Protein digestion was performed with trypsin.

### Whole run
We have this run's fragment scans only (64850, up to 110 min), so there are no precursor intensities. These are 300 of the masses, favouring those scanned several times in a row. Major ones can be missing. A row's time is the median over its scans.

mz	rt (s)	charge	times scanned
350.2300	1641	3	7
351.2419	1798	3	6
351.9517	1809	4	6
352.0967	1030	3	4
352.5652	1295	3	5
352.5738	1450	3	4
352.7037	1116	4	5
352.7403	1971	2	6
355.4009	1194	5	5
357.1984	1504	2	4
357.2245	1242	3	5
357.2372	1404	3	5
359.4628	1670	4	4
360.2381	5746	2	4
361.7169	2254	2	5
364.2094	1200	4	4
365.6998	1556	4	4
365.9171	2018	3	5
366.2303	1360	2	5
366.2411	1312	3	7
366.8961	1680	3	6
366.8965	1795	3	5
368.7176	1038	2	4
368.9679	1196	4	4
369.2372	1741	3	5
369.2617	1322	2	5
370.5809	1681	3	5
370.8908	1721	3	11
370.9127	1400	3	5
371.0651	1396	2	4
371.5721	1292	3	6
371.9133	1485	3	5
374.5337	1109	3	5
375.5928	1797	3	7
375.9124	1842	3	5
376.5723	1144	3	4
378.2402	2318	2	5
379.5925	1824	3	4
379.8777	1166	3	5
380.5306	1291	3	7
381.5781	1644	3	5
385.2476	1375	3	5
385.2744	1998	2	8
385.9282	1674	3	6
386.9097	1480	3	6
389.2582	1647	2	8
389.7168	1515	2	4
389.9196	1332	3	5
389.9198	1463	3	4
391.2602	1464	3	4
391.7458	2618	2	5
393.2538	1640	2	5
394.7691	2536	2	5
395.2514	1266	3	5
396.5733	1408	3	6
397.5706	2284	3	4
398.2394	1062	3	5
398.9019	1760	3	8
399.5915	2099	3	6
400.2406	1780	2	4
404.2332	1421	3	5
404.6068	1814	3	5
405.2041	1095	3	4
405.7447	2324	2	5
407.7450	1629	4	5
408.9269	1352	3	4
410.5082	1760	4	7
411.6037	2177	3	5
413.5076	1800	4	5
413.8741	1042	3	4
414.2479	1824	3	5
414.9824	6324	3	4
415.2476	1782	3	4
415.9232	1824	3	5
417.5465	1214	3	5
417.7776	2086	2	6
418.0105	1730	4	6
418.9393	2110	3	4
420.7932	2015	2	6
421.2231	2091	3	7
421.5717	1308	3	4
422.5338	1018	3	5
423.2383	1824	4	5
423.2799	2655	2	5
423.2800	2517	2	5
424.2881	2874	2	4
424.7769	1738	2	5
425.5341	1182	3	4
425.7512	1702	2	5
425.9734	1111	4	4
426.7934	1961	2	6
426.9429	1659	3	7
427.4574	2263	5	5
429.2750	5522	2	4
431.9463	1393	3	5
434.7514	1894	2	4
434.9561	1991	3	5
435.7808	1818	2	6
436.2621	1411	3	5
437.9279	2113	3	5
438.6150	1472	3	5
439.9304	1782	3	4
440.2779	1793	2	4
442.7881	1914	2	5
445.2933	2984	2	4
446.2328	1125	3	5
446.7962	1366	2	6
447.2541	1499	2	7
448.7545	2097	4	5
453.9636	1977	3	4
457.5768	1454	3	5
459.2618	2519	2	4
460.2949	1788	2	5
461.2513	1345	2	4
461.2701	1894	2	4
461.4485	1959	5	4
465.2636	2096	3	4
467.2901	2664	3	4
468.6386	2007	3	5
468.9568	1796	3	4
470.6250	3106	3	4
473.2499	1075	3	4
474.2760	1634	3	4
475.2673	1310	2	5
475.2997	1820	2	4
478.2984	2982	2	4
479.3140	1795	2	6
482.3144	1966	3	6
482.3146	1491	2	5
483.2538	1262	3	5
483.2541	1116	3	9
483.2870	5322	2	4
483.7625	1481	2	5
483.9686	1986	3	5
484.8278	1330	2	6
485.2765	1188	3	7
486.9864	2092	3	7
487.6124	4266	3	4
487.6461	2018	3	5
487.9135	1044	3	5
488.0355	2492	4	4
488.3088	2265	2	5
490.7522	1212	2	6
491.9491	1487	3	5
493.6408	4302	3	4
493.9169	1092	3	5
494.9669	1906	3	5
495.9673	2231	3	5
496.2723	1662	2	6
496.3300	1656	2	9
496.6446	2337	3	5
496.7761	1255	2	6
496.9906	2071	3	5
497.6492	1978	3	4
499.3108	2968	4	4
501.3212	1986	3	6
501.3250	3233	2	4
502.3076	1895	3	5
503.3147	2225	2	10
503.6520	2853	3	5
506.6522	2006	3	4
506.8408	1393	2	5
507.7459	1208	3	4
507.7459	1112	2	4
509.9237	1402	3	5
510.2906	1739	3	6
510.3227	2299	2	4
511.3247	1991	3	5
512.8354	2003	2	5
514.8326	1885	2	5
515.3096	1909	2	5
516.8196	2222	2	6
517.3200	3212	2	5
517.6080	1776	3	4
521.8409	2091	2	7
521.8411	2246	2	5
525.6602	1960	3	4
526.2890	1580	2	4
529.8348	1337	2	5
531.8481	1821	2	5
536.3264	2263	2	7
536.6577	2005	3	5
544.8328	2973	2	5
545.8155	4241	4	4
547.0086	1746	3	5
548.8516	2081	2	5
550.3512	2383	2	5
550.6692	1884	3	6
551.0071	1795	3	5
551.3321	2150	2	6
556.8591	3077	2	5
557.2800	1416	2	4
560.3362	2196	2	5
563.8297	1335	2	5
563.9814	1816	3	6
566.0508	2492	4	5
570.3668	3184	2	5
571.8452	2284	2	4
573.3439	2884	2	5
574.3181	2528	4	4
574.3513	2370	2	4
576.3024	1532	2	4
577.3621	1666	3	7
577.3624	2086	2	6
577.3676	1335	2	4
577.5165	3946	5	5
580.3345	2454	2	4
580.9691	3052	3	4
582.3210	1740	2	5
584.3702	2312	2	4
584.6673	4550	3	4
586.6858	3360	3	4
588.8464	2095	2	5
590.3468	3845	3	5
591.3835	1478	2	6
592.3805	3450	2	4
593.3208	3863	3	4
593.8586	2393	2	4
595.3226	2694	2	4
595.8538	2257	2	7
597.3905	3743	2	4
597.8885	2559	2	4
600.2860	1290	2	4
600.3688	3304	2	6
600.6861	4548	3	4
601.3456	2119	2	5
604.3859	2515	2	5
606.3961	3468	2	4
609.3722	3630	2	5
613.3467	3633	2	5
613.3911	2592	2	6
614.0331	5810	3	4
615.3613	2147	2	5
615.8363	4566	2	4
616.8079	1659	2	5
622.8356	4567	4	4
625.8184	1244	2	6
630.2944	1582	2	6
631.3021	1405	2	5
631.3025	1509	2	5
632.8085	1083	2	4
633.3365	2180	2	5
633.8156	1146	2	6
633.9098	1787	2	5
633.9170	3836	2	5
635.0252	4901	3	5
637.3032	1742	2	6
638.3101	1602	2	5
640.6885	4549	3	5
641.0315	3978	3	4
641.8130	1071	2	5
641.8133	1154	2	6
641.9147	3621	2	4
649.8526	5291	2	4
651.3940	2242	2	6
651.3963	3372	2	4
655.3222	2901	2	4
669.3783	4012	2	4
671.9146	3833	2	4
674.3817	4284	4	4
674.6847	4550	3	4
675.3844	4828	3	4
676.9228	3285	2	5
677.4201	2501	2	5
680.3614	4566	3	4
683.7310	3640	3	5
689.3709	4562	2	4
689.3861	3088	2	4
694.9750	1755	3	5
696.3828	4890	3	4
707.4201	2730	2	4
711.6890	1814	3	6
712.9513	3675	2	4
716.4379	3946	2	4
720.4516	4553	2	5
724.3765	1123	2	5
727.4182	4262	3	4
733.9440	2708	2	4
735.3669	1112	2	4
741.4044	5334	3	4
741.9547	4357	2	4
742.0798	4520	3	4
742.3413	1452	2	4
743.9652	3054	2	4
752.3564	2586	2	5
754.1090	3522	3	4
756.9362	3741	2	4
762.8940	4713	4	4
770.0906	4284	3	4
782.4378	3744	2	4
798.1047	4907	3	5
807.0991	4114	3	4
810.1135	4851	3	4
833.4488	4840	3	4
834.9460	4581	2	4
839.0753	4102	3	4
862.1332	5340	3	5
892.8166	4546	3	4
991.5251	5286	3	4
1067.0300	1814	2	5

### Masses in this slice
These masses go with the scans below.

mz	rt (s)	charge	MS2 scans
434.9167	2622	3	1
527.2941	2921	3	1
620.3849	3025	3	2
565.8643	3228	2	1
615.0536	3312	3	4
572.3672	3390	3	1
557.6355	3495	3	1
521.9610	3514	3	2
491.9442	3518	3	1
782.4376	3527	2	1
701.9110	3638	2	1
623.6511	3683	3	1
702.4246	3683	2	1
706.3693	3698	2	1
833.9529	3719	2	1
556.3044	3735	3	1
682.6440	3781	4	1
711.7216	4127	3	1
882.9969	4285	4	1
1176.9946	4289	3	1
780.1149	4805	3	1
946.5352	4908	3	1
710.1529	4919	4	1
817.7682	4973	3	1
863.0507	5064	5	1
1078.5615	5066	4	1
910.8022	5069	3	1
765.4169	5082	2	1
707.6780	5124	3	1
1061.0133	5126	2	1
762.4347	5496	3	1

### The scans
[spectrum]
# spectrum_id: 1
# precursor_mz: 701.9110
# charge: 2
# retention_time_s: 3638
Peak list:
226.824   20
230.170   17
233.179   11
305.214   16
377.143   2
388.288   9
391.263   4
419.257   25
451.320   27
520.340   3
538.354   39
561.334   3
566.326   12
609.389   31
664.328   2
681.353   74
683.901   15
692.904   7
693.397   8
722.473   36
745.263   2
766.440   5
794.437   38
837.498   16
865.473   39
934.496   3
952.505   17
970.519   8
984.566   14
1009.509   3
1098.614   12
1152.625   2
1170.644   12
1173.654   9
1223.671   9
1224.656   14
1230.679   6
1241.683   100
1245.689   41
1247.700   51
Putative peptide: [+304.2071]-NFDLASK[+304.2071]
Assignment confidence: 99%
Fragment ions: 305.214: tag ion, 391.263: a1, 419.257: b1, 451.320: y1, 520.340: y2-18, 538.354: y2, 566.326: b2, 609.389: y3, 664.328: b3-17, 681.353: b3, 692.904: prec-18^2+, 693.397: prec-17^2+, 722.473: y4, 766.440: a4, 794.437: b4, 837.498: y5, 865.473: b5, 934.496: b6-18, 952.505: b6, 984.566: y6

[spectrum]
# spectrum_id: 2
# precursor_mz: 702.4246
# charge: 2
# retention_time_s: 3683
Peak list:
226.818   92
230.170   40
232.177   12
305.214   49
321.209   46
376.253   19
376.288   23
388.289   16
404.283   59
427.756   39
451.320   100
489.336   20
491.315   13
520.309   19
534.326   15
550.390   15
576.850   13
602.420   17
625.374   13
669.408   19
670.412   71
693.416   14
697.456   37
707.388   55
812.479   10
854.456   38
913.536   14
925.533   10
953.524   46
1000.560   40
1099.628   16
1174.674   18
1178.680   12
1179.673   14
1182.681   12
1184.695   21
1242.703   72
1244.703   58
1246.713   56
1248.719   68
Putative peptide: [+304.2071]-VSTDFVK[+304.2071]
Assignment confidence: 99%
Fragment ions: 305.214: tag ion, 376.288: a1, 404.283: b1, 451.320: y1, 491.315: b2, 550.390: y2, 693.416: prec-18^2+, 697.456: y3, 707.388: b4, 812.479: y4, 854.456: b5, 913.536: y5, 925.533: a6, 953.524: b6, 1000.560: y6

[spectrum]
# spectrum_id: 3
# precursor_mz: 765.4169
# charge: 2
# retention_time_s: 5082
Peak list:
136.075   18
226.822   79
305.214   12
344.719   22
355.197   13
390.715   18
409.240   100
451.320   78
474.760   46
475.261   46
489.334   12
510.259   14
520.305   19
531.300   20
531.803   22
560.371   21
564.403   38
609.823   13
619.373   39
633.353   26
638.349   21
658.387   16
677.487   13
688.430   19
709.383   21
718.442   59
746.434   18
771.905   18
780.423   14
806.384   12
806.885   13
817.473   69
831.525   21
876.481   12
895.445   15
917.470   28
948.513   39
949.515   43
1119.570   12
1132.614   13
Putative peptide: no reliable match
Part of the spectrum fits: [+304.2071]-NTVVIMTSNLGSDLIQER [z=3] - 520.305: b2, 619.373: b3, 658.387: y5, 718.442: b4, 831.525: b5, 917.470: y8

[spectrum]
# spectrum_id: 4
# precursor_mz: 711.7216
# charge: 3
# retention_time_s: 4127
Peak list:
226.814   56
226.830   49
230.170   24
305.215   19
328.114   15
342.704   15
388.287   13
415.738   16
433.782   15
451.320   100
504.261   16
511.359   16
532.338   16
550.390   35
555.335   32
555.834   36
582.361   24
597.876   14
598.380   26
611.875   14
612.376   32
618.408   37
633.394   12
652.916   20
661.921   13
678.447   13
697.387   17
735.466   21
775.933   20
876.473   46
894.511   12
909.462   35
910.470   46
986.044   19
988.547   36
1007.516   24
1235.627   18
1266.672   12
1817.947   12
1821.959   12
Putative peptide: [+304.2071]-NLTS[+27.9949]QMVEYGQVK[+304.2071]
Assignment confidence: 85%
Other possibilities: other [15%]
Fragment ions: 305.215: tag ion, 451.320: y1, 532.338: b2, 550.390: y2, 633.394: b3, 678.447: y3, 735.466: y4, 876.473: b5, 1007.516: b6, 1235.627: b8

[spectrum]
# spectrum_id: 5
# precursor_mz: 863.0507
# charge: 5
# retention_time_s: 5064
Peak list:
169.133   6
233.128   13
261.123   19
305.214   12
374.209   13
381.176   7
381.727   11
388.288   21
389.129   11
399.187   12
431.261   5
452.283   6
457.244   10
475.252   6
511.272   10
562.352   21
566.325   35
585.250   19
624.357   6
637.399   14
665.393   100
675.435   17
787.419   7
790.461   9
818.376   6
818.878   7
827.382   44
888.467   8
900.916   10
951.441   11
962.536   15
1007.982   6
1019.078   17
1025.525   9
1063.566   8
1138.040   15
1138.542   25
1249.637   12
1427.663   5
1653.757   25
Putative peptide: [+304.2071]-FNVPVSDADIEK[+304.2071]LPYITFPEGSEEHTYLHAQR
Assignment confidence: 99%
Fragment ions: 233.128: int PY-28, 261.123: int PY, 305.214: tag ion, 374.209: int LPY, 389.129: int SDAD, 399.187: int PVSD, 452.283: b1, 475.252: int PYIT, 511.272: y4, 562.352: int EK[+304.2071], 566.325: b2, 585.250: int PVSDAD, 624.357: y5, 637.399: a3, 665.393: b3, 675.435: int IEK[+304.2071], 787.419: y6, 790.461: int DIEK[+304.2071], 818.376: y14-18^2+, 818.878: y14-18^2+ M+1, 827.382: y14^2+, 888.467: y7, 900.916: y15^2+, 951.441: y16^2+, 962.536: b12^2+, 1007.982: y17^2+, 1019.078: b13^2+, 1025.525: y8, 1063.566: b7, 1138.040: y19^2+, 1138.542: y19^2+ M+1, 1249.637: b9, 1427.663: y12, 1653.757: y14

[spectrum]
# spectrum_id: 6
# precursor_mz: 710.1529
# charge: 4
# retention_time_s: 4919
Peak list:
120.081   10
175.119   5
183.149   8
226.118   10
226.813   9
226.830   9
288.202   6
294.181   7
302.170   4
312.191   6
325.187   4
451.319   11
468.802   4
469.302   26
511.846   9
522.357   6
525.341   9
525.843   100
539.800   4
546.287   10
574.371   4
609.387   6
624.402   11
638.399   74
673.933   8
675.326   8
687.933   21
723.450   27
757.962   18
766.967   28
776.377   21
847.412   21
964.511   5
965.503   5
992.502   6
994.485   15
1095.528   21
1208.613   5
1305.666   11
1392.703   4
Putative peptide: [+304.2071]-AEK[+304.2071]LPQVASPLTFATEEEIR
Assignment confidence: 99%
Fragment ions: 120.081: Imm-F, 175.119: y1, 226.118: int PQ, 288.202: y2, 294.181: int PLT-18, 312.191: int PLT, 325.187: int PQV, 469.302: b3^2+, 525.843: b4^2+, 546.287: y4, 574.371: b5^2+, 638.399: b6^2+, 675.326: y5, 687.933: b7^2+, 723.450: b8^2+, 757.962: b9-18^2+, 766.967: b9^2+, 776.377: y6, 847.412: y7, 994.485: y8, 1095.528: y9, 1208.613: y10, 1305.666: y11, 1392.703: y12

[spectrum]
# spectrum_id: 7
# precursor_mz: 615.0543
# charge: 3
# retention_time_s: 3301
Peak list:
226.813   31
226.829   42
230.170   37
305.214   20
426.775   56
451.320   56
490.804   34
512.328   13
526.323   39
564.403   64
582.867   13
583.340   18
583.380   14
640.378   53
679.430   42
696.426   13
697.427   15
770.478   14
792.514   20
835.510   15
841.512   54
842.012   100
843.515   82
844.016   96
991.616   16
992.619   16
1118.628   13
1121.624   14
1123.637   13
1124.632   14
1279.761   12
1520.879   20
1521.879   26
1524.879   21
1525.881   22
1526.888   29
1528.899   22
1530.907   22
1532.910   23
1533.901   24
Putative peptide: [+304.2071]-K[+304.2071]DQAIDLK[+304.2071]
Assignment confidence: 99%
Fragment ions: 305.214: tag ion, 426.775: b2^2+, 451.320: y1, 490.804: b3^2+, 526.323: b4^2+, 564.403: y2, 582.867: b5^2+, 640.378: b6^2+, 679.430: y3, 792.514: y4, 835.510: b2-17, 991.616: y6, 992.619: y6 M+1, 1279.761: b6

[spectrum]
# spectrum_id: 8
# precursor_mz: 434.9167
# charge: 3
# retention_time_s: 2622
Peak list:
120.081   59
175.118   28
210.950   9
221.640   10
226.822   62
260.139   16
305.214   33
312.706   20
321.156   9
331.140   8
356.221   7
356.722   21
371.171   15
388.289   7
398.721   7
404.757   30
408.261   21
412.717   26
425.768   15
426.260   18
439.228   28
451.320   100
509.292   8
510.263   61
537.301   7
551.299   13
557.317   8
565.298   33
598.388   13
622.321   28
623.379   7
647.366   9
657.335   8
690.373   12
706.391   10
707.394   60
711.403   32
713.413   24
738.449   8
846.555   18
Putative peptide: none found

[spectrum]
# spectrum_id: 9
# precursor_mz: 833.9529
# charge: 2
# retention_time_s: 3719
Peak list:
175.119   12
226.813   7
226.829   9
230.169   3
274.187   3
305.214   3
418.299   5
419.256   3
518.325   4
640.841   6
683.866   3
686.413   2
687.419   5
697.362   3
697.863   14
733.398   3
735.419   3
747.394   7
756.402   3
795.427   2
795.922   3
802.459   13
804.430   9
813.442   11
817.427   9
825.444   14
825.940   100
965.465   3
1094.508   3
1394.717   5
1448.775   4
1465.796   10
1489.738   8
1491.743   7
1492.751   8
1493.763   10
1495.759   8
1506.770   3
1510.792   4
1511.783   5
Putative peptide: [+304.2071]-IREEFWNNVR
Assignment confidence: 90%
Fragment ions: 175.119: y1, 274.187: y2, 305.214: tag ion, 418.299: b1, 686.413: b3-17, 697.362: b8^2+, 825.444: prec-17^2+

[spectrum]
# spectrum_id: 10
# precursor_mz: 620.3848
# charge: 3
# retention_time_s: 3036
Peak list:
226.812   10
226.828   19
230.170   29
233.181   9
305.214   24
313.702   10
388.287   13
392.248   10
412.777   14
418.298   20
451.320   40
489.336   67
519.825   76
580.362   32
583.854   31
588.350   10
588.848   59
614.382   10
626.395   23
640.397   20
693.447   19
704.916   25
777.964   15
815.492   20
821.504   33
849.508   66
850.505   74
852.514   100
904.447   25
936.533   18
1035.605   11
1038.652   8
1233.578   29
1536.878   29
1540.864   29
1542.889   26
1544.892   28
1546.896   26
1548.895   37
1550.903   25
Putative peptide: [+304.2071]-SK[+304.2071]VDQLEK[+304.2071]
Assignment confidence: 99%
Fragment ions: 305.214: tag ion, 392.248: b1, 412.777: b2^2+, 451.320: y1, 519.825: b4^2+, 580.362: y2, 583.854: b5^2+, 614.382: prec-18^3+, 640.397: b6^2+, 693.447: y3, 704.916: b7^2+, 821.504: y4, 936.533: y5, 1035.605: y6, 1038.652: b4

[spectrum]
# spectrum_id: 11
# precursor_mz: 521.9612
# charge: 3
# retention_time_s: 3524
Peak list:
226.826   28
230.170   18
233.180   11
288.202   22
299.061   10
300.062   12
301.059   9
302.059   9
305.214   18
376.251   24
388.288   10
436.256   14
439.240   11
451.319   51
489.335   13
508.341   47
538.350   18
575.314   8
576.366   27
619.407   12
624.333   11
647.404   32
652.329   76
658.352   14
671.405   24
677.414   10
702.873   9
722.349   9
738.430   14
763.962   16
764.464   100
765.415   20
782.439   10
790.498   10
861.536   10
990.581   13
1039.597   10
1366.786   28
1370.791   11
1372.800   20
Putative peptide: [+304.2071]-MSELQYGK[+304.2071]
Assignment confidence: 99%
Fragment ions: 305.214: tag ion, 436.256: b1, 451.319: y1, 508.341: y2, 624.333: a3, 652.329: b3, 671.405: y3, 765.415: b4, 782.439: y4-17

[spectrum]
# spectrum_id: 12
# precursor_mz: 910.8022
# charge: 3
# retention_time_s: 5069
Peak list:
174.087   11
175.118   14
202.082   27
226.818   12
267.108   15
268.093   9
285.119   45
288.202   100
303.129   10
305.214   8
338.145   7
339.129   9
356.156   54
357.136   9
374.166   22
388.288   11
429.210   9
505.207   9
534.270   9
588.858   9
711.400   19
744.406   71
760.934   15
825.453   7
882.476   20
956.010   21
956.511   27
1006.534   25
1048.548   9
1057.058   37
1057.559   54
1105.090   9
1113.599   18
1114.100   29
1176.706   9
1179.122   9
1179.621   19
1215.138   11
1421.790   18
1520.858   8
Putative peptide: NSTAMLTTFNEVNMK[+304.2071]PIMDLR
Assignment confidence: 99%
Fragment ions: 174.087: a2, 175.118: y1, 202.082: b2, 285.119: b3-18, 288.202: y2, 303.129: b3, 305.214: tag ion, 356.156: b4-18, 357.136: b4-17, 374.166: b4, 505.207: b5, 534.270: y4, 588.858: y7^2+, 711.400: y9^2+, 744.406: y6, 760.934: y10^2+, 825.453: y11^2+, 882.476: y12^2+, 956.010: y13^2+, 956.511: y13^2+ M+1, 1006.534: y14^2+, 1048.548: y15-17^2+, 1057.058: y15^2+, 1057.559: y15^2+ M+1, 1105.090: y16-17^2+, 1113.599: y16^2+, 1114.100: y16^2+ M+1, 1176.706: y7, 1179.122: y17^2+, 1179.621: y17^2+ M+1, 1421.790: y9, 1520.858: y10

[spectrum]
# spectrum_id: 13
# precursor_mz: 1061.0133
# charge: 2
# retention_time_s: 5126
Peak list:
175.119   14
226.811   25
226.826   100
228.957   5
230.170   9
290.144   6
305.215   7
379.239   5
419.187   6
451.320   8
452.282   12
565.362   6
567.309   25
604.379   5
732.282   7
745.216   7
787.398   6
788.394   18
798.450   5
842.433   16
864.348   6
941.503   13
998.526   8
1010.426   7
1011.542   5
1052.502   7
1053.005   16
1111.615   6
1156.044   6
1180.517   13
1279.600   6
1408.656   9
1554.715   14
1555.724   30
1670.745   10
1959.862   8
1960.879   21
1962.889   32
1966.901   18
Putative peptide: [+304.2071]-FDFQVGLFNNSEEDR
Assignment confidence: 99%
Fragment ions: 175.119: y1, 290.144: y2, 305.215: tag ion, 419.187: y3, 452.282: b1, 567.309: b2, 732.282: y6-17, 842.433: b4, 941.503: b5, 998.526: b6, 1010.426: y8, 1052.502: prec-17^2+, 1053.005: prec-17^2+ M+1, 1111.615: b7, 1180.517: y10, 1279.600: y11, 1554.715: y13

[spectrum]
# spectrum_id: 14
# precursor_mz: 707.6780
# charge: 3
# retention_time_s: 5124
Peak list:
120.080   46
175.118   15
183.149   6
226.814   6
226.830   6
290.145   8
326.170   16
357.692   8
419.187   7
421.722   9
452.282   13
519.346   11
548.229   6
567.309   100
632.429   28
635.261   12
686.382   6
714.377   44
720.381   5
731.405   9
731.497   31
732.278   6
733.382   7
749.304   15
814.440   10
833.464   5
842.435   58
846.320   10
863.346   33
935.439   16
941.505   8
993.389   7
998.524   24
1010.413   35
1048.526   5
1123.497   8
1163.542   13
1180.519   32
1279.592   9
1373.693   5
Same neutral mass as scan 13, in a different charge state and at about the same time. Recurring here: scan 13's b5, b6, y1, y2, y3, y8, y10 and y11.
Putative peptide: [+304.2071]-FDFQVGLFNNSEEDR
Assignment confidence: 99%
Fragment ions: 120.080: Imm-F, 175.118: y1, 290.145: y2, 419.187: y3, 452.282: b1, 548.229: y4, 567.309: b2, 635.261: y5, 686.382: a3, 714.377: b3, 732.278: y6-17, 749.304: y6, 814.440: a4, 842.435: b4, 846.320: y7-17, 863.346: y7, 941.505: b5, 993.389: y8-17, 998.524: b6, 1010.413: y8, 1123.497: y9, 1180.519: y10, 1279.592: y11

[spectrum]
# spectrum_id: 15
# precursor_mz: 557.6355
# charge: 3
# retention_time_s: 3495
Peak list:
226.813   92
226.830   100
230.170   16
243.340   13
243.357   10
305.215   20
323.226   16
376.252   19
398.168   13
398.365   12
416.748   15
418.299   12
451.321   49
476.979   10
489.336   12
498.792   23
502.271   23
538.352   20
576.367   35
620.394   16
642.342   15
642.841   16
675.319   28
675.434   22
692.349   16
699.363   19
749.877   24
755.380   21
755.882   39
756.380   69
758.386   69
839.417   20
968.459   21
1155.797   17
Putative peptide: [+304.2071]-IREEFW[+3.9949]NNVR
Assignment confidence: 90%
Fragment ions: 305.215: tag ion, 416.748: b4^2+, 418.299: b1, 502.271: y4, 642.342: b7^2+, 642.841: b7^2+ M+1, 675.319: y5-17, 692.349: y5, 699.363: b8^2+, 839.417: y6, 968.459: y7

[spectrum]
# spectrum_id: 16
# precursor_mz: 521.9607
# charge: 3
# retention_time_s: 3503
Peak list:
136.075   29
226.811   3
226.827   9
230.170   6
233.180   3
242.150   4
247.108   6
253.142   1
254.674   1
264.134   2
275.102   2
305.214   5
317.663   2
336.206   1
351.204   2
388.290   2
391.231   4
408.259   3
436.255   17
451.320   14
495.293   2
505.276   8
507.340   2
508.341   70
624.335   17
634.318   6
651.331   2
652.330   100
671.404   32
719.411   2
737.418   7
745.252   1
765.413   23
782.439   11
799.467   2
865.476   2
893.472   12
The same precursor as scan 11 and at about the same time. Recurring here: that scan's b1, b3, b4, y1, y2 and y3.
Putative peptide: [+304.2071]-MSELQYGK[+304.2071]
Assignment confidence: 99%
Fragment ions: 136.075: Imm-Y, 242.150: int LQ, 254.674: y2^2+, 305.214: tag ion, 336.206: y3^2+, 408.259: a1, 436.255: b1, 451.320: y1, 495.293: a2, 505.276: b2-18, 508.341: y2, 624.335: a3, 634.318: b3-18, 652.330: b3, 671.404: y3, 737.418: a4, 765.413: b4, 782.439: y4-17, 799.467: y4, 865.476: a5, 893.472: b5

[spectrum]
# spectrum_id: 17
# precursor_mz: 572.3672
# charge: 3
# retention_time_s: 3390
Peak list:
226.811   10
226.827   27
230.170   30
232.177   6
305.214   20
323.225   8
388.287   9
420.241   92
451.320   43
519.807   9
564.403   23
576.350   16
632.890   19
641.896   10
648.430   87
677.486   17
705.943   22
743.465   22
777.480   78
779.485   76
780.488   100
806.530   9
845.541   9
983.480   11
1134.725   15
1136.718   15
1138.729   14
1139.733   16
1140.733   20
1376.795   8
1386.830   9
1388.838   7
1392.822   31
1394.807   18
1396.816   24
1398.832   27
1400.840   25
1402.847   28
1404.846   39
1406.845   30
Putative peptide: [+304.2071]-N[+0.9840]GK[+304.2071]ELLK[+304.2071]
Assignment confidence: 99%
Fragment ions: 305.214: tag ion, 420.241: b1, 451.320: y1, 519.807: b4^2+, 564.403: y2, 576.350: b5^2+, 632.890: b6^2+, 648.430: y6^2+, 677.486: y3, 806.530: y4

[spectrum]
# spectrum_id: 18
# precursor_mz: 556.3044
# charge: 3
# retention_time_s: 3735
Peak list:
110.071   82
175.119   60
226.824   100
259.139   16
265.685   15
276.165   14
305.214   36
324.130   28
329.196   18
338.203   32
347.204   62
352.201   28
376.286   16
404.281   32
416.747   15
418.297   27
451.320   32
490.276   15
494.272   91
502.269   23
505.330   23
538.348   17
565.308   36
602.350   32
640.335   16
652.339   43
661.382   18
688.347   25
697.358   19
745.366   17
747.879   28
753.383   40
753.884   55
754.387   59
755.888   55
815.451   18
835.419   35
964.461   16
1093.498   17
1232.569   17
The same neutral mass as scan 9, in a different charge state and at about the same time. Shared peaks include that scan's b1, b8^2+ and y1.
Putative peptide: [+304.2071]-IREEFWNNVR
Assignment confidence: 99%
Fragment ions: 175.119: y1, 305.214: tag ion, 416.747: b4^2+, 418.297: b1, 490.276: b5^2+, 502.269: y4, 640.335: b7^2+, 688.347: y5, 697.358: b8^2+, 815.451: b4-17, 835.419: y6, 964.461: y7, 1093.498: y8, 1232.569: y9-17

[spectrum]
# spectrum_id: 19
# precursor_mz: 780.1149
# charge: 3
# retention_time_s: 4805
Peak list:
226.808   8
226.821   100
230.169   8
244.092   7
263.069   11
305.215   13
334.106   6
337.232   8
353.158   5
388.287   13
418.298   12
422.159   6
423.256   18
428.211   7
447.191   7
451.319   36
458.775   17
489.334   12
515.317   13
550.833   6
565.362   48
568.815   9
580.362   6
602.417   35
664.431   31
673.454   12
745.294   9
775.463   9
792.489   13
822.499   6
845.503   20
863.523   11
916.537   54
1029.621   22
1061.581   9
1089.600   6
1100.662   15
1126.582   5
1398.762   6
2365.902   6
Putative peptide: [+304.2071]-LAIAGDAIAIDM[+15.9949]AQVNK[+304.2071]
Assignment confidence: 99%
Fragment ions: 244.092: int AGD, 263.069: int DM[+15.9949], 305.215: tag ion, 334.106: int DM[+15.9949]A, 418.298: b1, 447.191: int AIDM[+15.9949], 451.319: y1, 489.334: b2, 565.362: y2, 602.417: b3, 664.431: y3, 673.454: b4, 775.463: y4-17, 792.489: y4, 845.503: b6, 863.523: y5, 916.537: b7, 1029.621: b8, 1061.581: y7-64, 1100.662: b9

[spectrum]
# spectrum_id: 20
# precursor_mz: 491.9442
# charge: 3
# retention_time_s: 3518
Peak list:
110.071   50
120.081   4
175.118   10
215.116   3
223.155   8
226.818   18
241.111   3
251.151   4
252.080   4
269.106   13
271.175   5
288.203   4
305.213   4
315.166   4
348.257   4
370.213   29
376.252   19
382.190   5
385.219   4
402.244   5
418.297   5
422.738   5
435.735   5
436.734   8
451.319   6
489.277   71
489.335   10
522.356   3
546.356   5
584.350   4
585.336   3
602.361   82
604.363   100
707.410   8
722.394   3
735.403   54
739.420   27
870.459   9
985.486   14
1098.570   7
Putative peptide: [+304.2071]-AIDMHISNLR
Assignment confidence: 99%
Fragment ions: 110.071: Imm-H, 175.118: y1, 223.155: int HI-28, 241.111: int MH-28, 251.151: int HI, 269.106: int MH, 271.175: y2-17, 288.203: y2, 305.213: tag ion, 315.166: int ISN, 348.257: a1, 370.213: y6^2+, 376.252: b1, 382.190: int MHI, 385.219: y3-17, 402.244: y3, 435.735: y7^2+, 436.734: b5^2+, 489.277: y4, 489.335: b2, 584.350: y5-18, 585.336: y5-17, 602.361: y5, 604.363: b3, 707.410: a4, 722.394: y6-17, 735.403: b4, 739.420: y6, 870.459: y7, 985.486: y8, 1098.570: y9

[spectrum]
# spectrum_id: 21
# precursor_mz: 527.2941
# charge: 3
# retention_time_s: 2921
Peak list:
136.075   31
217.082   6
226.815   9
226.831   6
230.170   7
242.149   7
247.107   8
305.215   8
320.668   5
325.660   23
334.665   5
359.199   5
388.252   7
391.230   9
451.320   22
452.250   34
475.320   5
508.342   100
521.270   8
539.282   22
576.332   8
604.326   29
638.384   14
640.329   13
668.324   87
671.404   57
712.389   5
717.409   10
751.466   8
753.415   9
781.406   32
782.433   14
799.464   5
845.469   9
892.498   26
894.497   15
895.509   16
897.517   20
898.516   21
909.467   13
Compared with scan 11, this peptide measures about 16.00 Da heavier. The peaks in common include scan 11's y1, y2 and y3. Moved by the same mass: that scan's b1 to 452.250, b3 to 668.324, b4 to 781.406.
Putative peptide: [+304.2071]-M[+15.9949]SELQYGK[+304.2071]
Assignment confidence: 99%
Fragment ions: 136.075: Imm-Y, 217.082: int SE, 242.149: int LQ, 305.215: tag ion, 451.320: y1, 452.250: b1, 508.342: y2, 521.270: b2-18, 539.282: b2, 604.326: b3-64, 640.329: a3, 668.324: b3, 671.404: y3, 717.409: b4-64, 753.415: a4, 781.406: b4, 782.433: y4-17, 799.464: y4, 845.469: b5-64, 909.467: b5

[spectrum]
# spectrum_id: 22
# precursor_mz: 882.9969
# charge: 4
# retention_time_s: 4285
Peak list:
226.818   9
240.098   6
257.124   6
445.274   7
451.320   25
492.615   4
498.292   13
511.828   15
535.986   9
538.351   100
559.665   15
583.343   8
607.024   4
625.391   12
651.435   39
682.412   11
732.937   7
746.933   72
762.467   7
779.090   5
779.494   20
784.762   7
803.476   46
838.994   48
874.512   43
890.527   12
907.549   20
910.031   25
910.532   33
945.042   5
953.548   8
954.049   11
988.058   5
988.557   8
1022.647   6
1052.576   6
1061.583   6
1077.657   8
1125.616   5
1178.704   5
Putative peptide: [+304.2071]-K[+304.2071]VADLNNEIAAASSEQTTGIQQISK[+304.2071]
Assignment confidence: 99%
Fragment ions: 257.124: int QQ, 445.274: y5-18^2+, 451.320: y1, 511.828: b4^2+, 538.351: y2, 625.391: b6^2+, 651.435: y3, 682.412: b7^2+, 746.933: b8^2+, 762.467: y4-17, 779.494: y4, 803.476: b9^2+, 838.994: b10^2+, 874.512: b11^2+, 890.527: y5-17, 907.549: y5, 910.031: b12^2+, 910.532: b12^2+ M+1, 945.042: b13-17^2+, 953.548: b13^2+, 954.049: b13^2+ M+1, 988.058: b14-18^2+, 988.557: b14-17^2+, 1022.647: b4, 1052.576: b15-18^2+, 1061.583: b15^2+, 1077.657: y7, 1125.616: b16^2+, 1178.704: y8

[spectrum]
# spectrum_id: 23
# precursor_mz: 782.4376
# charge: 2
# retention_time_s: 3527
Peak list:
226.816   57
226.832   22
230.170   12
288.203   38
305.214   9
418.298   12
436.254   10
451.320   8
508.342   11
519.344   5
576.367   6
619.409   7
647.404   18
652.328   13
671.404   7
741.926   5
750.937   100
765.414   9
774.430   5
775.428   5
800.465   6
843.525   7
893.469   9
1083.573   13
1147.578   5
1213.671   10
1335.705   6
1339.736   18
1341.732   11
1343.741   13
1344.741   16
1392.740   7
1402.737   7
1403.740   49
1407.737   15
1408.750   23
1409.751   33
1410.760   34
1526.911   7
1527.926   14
Same neutral mass as scan 16, in a different charge state and at about the same time. Recurring here: that scan's b1, b3, b4, b5, y1, y2 and y3.
Putative peptide: [+304.2071]-MSELQYGK[+304.2071]
Assignment confidence: 90%
Fragment ions: 305.214: tag ion, 436.254: b1, 451.320: y1, 508.342: y2, 652.328: b3, 671.404: y3, 765.414: b4, 893.469: b5

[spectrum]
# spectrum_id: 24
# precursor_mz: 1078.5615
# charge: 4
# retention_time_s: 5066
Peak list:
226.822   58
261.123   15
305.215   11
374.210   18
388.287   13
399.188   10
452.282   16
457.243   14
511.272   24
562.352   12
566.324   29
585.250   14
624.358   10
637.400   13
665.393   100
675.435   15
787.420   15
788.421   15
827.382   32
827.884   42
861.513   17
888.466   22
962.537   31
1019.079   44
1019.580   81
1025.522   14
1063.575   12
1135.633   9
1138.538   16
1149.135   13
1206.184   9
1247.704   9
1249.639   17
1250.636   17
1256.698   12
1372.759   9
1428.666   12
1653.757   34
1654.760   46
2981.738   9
The same neutral mass as scan 5, at another charge and at about the same time. The peaks in common include that scan's b13^2+, y4, y5, y6, y7, y8, y14 and y14^2+.
Putative peptide: [+304.2071]-FNVPVSDADIEK[+304.2071]LPYITFPEGSEEHTYLHAQR
Assignment confidence: 99%
Fragment ions: 261.123: int PY, 305.215: tag ion, 374.210: y3, 399.188: int PVSD, 452.282: b1, 511.272: y4, 562.352: int EK[+304.2071], 566.324: b2, 585.250: int PVSDAD, 624.358: y5, 637.400: a3, 665.393: b3, 675.435: int IEK[+304.2071], 787.420: y6, 827.382: y14^2+, 827.884: y14^2+ M+1, 861.513: b5, 888.466: y7, 962.537: b12^2+, 1019.079: b13^2+, 1019.580: b13^2+ M+1, 1025.522: y8, 1063.575: b7, 1149.135: b15^2+, 1249.639: b9, 1250.636: b9 M+1, 1653.757: y14, 1654.760: y14 M+1

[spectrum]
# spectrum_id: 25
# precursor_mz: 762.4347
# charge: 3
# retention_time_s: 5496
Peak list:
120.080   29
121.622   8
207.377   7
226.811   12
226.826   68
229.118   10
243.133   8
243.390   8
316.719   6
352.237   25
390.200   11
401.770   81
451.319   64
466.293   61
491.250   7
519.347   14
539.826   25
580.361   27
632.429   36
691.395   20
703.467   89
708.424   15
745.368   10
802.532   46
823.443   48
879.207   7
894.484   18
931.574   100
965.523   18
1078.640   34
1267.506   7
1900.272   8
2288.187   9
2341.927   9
Putative peptide: [+304.2071]-TILAVEFLEAADQEK[+304.2071]
Assignment confidence: 99%
Fragment ions: 120.080: Imm-F, 229.118: int VE, 243.133: int LE, 390.200: int EFL, 451.319: y1, 519.347: b2, 580.361: y2, 632.429: b3, 691.395: y3-17, 703.467: b4, 708.424: y3, 802.532: b5, 823.443: y4, 894.484: y5, 931.574: b6, 965.523: y6, 1078.640: b7

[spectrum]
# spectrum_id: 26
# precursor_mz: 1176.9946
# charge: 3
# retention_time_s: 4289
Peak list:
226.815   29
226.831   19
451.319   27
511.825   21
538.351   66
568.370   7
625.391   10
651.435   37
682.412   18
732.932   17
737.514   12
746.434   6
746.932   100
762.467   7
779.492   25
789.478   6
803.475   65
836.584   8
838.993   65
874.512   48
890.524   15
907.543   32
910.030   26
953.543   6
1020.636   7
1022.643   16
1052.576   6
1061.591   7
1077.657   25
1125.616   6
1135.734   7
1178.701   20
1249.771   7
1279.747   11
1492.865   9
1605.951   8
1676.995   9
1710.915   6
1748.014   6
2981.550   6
The same neutral mass as scan 22, in a different charge state and at about the same time. The peaks in common include scan 22's b16^2+, y1, y2, y3, y4, y5, y7 and y8.
Putative peptide: [+304.2071]-K[+304.2071]VADLNNEIAAASSEQTTGIQQISK[+304.2071]
Assignment confidence: 99%
Fragment ions: 451.319: y1, 511.825: b4^2+, 538.351: y2, 568.370: b5^2+, 625.391: b6^2+, 651.435: y3, 682.412: b7^2+, 737.514: b1, 746.932: b8^2+, 762.467: y4-17, 779.492: y4, 803.475: b9^2+, 836.584: b2, 838.993: b10^2+, 874.512: b11^2+, 890.524: y5-17, 907.543: y5, 910.030: b12^2+, 953.543: b13^2+, 1020.636: y6, 1022.643: b4, 1052.576: b15-18^2+, 1061.591: b15^2+, 1077.657: y7, 1125.616: b16^2+, 1135.734: b5, 1178.701: y8, 1249.771: b6, 1279.747: y9, 1492.865: b8, 1605.951: b9, 1710.915: y13, 1748.014: b11

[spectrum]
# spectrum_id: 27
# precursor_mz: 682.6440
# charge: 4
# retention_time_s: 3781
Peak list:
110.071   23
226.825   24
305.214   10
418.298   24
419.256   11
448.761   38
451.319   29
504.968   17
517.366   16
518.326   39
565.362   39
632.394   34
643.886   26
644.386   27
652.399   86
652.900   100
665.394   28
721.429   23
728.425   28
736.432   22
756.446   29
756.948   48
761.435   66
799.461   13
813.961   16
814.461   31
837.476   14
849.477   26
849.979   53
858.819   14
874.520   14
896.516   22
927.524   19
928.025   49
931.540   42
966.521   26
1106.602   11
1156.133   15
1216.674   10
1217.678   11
Putative peptide: [+304.2071]-IVDELGVADAHPAGARPFK[+304.2071]R
Assignment confidence: 99%
Fragment ions: 110.071: Imm-H, 305.214: tag ion, 418.298: b1, 517.366: b2, 632.394: b3, 643.886: y9-17^2+, 644.386: y9-17^2+ M+1, 652.399: y9^2+, 652.900: y9^2+ M+1, 756.446: y11^2+, 756.948: y11^2+ M+1, 761.435: b4, 813.961: y12^2+, 814.461: y12^2+ M+1, 849.477: y13^2+, 849.979: y13^2+ M+1, 874.520: b5, 927.524: y15^2+, 931.540: b6, 1216.674: b9, 1217.678: b9 M+1
Further peaks fit a co-eluting peptide: [+304.2071]-NVFATEPSPAYNK[+304.2071] [z=3] - 451.319: y1, 518.326: b2, 565.362: y2, 665.394: b3, 728.425: y3, 736.432: b4, 799.461: y4, 837.476: b5, 896.516: y5, 966.521: b6

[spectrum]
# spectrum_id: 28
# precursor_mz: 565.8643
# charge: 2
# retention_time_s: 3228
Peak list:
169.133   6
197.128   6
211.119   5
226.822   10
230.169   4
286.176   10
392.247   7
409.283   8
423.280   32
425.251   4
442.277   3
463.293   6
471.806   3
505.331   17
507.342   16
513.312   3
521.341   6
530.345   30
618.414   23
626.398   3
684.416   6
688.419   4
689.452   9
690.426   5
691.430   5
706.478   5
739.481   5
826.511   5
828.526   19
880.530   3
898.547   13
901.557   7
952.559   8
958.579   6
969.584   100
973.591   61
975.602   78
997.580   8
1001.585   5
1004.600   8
Putative peptide: [+304.2071]-SIIARPVA
Assignment confidence: 99%
Fragment ions: 286.176: y3, 392.247: b1, 423.280: b5^2+, 425.251: y4-17, 442.277: y4, 463.293: b6-17^2+, 471.806: b6^2+, 505.331: b2, 513.312: y5, 521.341: b7^2+, 618.414: b3, 626.398: y6, 689.452: b4, 739.481: y7, 828.526: b5-17

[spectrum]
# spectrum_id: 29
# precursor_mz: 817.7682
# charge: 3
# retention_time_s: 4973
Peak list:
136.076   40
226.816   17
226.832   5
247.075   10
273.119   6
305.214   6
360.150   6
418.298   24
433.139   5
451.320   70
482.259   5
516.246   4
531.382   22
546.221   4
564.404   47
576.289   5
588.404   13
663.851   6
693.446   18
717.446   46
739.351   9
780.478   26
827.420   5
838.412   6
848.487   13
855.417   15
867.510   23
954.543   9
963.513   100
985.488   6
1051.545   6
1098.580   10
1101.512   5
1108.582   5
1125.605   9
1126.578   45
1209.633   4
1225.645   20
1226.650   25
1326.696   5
Putative peptide: [+304.2071]-LLGEMDYVTGNSSSELK[+304.2071]
Assignment confidence: 99%
Fragment ions: 136.076: Imm-Y, 247.075: int MD, 273.119: int TGN, 305.214: tag ion, 360.150: int TGNS, 418.298: b1, 433.139: int GEMD, 451.320: y1, 531.382: b2, 564.404: y2, 588.404: b3, 693.446: y3, 717.446: b4, 780.478: y4, 848.487: b5, 867.510: y5, 954.543: y6, 963.513: b6, 1098.580: a7, 1125.605: y8, 1126.578: b7, 1209.633: y9-17, 1225.645: b8, 1226.650: y9, 1326.696: b9

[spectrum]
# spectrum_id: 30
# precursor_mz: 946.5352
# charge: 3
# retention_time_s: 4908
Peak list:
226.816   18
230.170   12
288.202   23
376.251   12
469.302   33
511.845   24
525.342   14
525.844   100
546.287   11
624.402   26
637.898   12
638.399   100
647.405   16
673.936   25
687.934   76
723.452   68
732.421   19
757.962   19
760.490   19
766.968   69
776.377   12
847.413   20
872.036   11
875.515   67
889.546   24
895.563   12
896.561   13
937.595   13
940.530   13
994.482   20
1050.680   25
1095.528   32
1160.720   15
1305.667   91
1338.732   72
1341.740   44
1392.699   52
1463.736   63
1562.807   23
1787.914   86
The same neutral mass as scan 6, at another charge and at about the same time. Shared peaks include that scan's y2, y4, y6, y7, y8, y9, y11 and y12.
Putative peptide: [+304.2071]-AEK[+304.2071]LPQVASPLTFATEEEIR
Assignment confidence: 99%
Fragment ions: 288.202: y2, 376.251: b1, 469.302: b3^2+, 525.844: b4^2+, 546.287: y4, 638.399: b6^2+, 687.934: b7^2+, 723.452: b8^2+, 757.962: b9-18^2+, 766.968: b9^2+, 776.377: y6, 847.413: y7, 872.036: b11^2+, 937.595: b3, 940.530: prec-18^3+, 994.482: y8, 1050.680: b4, 1095.528: y9, 1305.667: y11, 1392.699: y12, 1463.736: y13, 1562.807: y14, 1787.914: y16

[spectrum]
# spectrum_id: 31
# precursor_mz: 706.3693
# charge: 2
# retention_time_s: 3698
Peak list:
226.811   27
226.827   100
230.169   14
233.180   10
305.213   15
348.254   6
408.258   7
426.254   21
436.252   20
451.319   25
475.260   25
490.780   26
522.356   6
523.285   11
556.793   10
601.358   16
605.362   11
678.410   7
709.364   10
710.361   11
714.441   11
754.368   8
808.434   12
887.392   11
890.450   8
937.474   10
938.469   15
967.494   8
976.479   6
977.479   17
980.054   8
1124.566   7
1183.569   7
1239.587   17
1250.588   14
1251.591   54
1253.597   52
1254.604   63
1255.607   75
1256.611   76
Putative peptide: [+304.2071]-MSWVEAQTR
Assignment confidence: 90%
Fragment ions: 305.213: tag ion, 408.258: a1, 436.252: b1, 475.260: y4, 523.285: b2, 709.364: b3, 808.434: b4, 937.474: b5, 976.479: y8

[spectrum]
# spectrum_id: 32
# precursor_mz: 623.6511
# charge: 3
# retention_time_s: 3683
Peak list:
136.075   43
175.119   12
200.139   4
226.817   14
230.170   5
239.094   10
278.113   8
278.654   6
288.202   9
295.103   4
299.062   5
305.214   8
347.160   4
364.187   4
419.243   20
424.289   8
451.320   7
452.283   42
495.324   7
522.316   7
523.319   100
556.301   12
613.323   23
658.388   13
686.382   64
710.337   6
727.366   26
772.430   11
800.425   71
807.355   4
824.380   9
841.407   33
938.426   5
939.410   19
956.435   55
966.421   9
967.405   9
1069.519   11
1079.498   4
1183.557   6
Putative peptide: [+304.2071]-FAYNIN[+0.9840]NNGHMLR
Assignment confidence: 98%
Fragment ions: 136.075: Imm-Y, 175.119: y1, 278.113: int YN, 278.654: y4^2+, 288.202: y2, 305.214: tag ion, 364.187: y6^2+, 419.243: y3, 424.289: a1, 452.283: b1, 495.324: a2, 523.319: b2, 556.301: y4, 613.323: y5, 658.388: a3, 686.382: b3, 710.337: y6-17, 727.366: y6, 772.430: a4, 800.425: b4, 824.380: y7-17, 841.407: y7, 939.410: y8-17, 956.435: y8, 1069.519: y9, 1183.557: y10

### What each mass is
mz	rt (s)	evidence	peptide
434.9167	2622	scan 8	unlabelled
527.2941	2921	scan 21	[+304.2071]-M[+15.9949]SELQYGK[+304.2071]
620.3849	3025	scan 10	[+304.2071]-SK[+304.2071]VDQLEK[+304.2071]
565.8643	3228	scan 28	[+304.2071]-SIIARPVA
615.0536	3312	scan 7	[+304.2071]-K[+304.2071]DQAIDLK[+304.2071]
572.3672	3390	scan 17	[+304.2071]-N[+0.9840]GK[+304.2071]ELLK[+304.2071]
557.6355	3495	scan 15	[+304.2071]-IREEFW[+3.9949]NNVR
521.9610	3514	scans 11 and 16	[+304.2071]-MSELQYGK[+304.2071]
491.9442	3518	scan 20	[+304.2071]-AIDMHISNLR
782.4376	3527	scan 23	[+304.2071]-MSELQYGK[+304.2071]
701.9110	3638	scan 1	[+304.2071]-NFDLASK[+304.2071]
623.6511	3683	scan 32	[+304.2071]-FAYNIN[+0.9840]NNGHMLR
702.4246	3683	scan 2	[+304.2071]-VSTDFVK[+304.2071]
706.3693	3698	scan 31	[+304.2071]-MSWVEAQTR
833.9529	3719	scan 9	[+304.2071]-IREEFWNNVR
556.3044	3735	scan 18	[+304.2071]-IREEFWNNVR
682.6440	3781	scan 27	[+304.2071]-IVDELGVADAHPAGARPFK[+304.2071]R
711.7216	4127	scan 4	[+304.2071]-NLTS[+27.9949]QMVEYGQVK[+304.2071]
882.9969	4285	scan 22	[+304.2071]-K[+304.2071]VADLNNEIAAASSEQTTGIQQISK[+304.2071]
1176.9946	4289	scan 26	[+304.2071]-K[+304.2071]VADLNNEIAAASSEQTTGIQQISK[+304.2071]
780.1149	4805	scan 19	[+304.2071]-LAIAGDAIAIDM[+15.9949]AQVNK[+304.2071]
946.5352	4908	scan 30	[+304.2071]-AEK[+304.2071]LPQVASPLTFATEEEIR
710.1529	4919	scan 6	[+304.2071]-AEK[+304.2071]LPQVASPLTFATEEEIR
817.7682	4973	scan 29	[+304.2071]-LLGEMDYVTGNSSSELK[+304.2071]
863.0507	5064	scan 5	[+304.2071]-FNVPVSDADIEK[+304.2071]LPYITFPEGSEEHTYLHAQR
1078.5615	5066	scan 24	[+304.2071]-FNVPVSDADIEK[+304.2071]LPYITFPEGSEEHTYLHAQR
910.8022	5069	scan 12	NSTAMLTTFNEVNMK[+304.2071]PIMDLR
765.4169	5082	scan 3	unlabelled
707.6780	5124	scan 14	[+304.2071]-FDFQVGLFNNSEEDR
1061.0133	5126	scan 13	[+304.2071]-FDFQVGLFNNSEEDR
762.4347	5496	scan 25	[+304.2071]-TILAVEFLEAADQEK[+304.2071]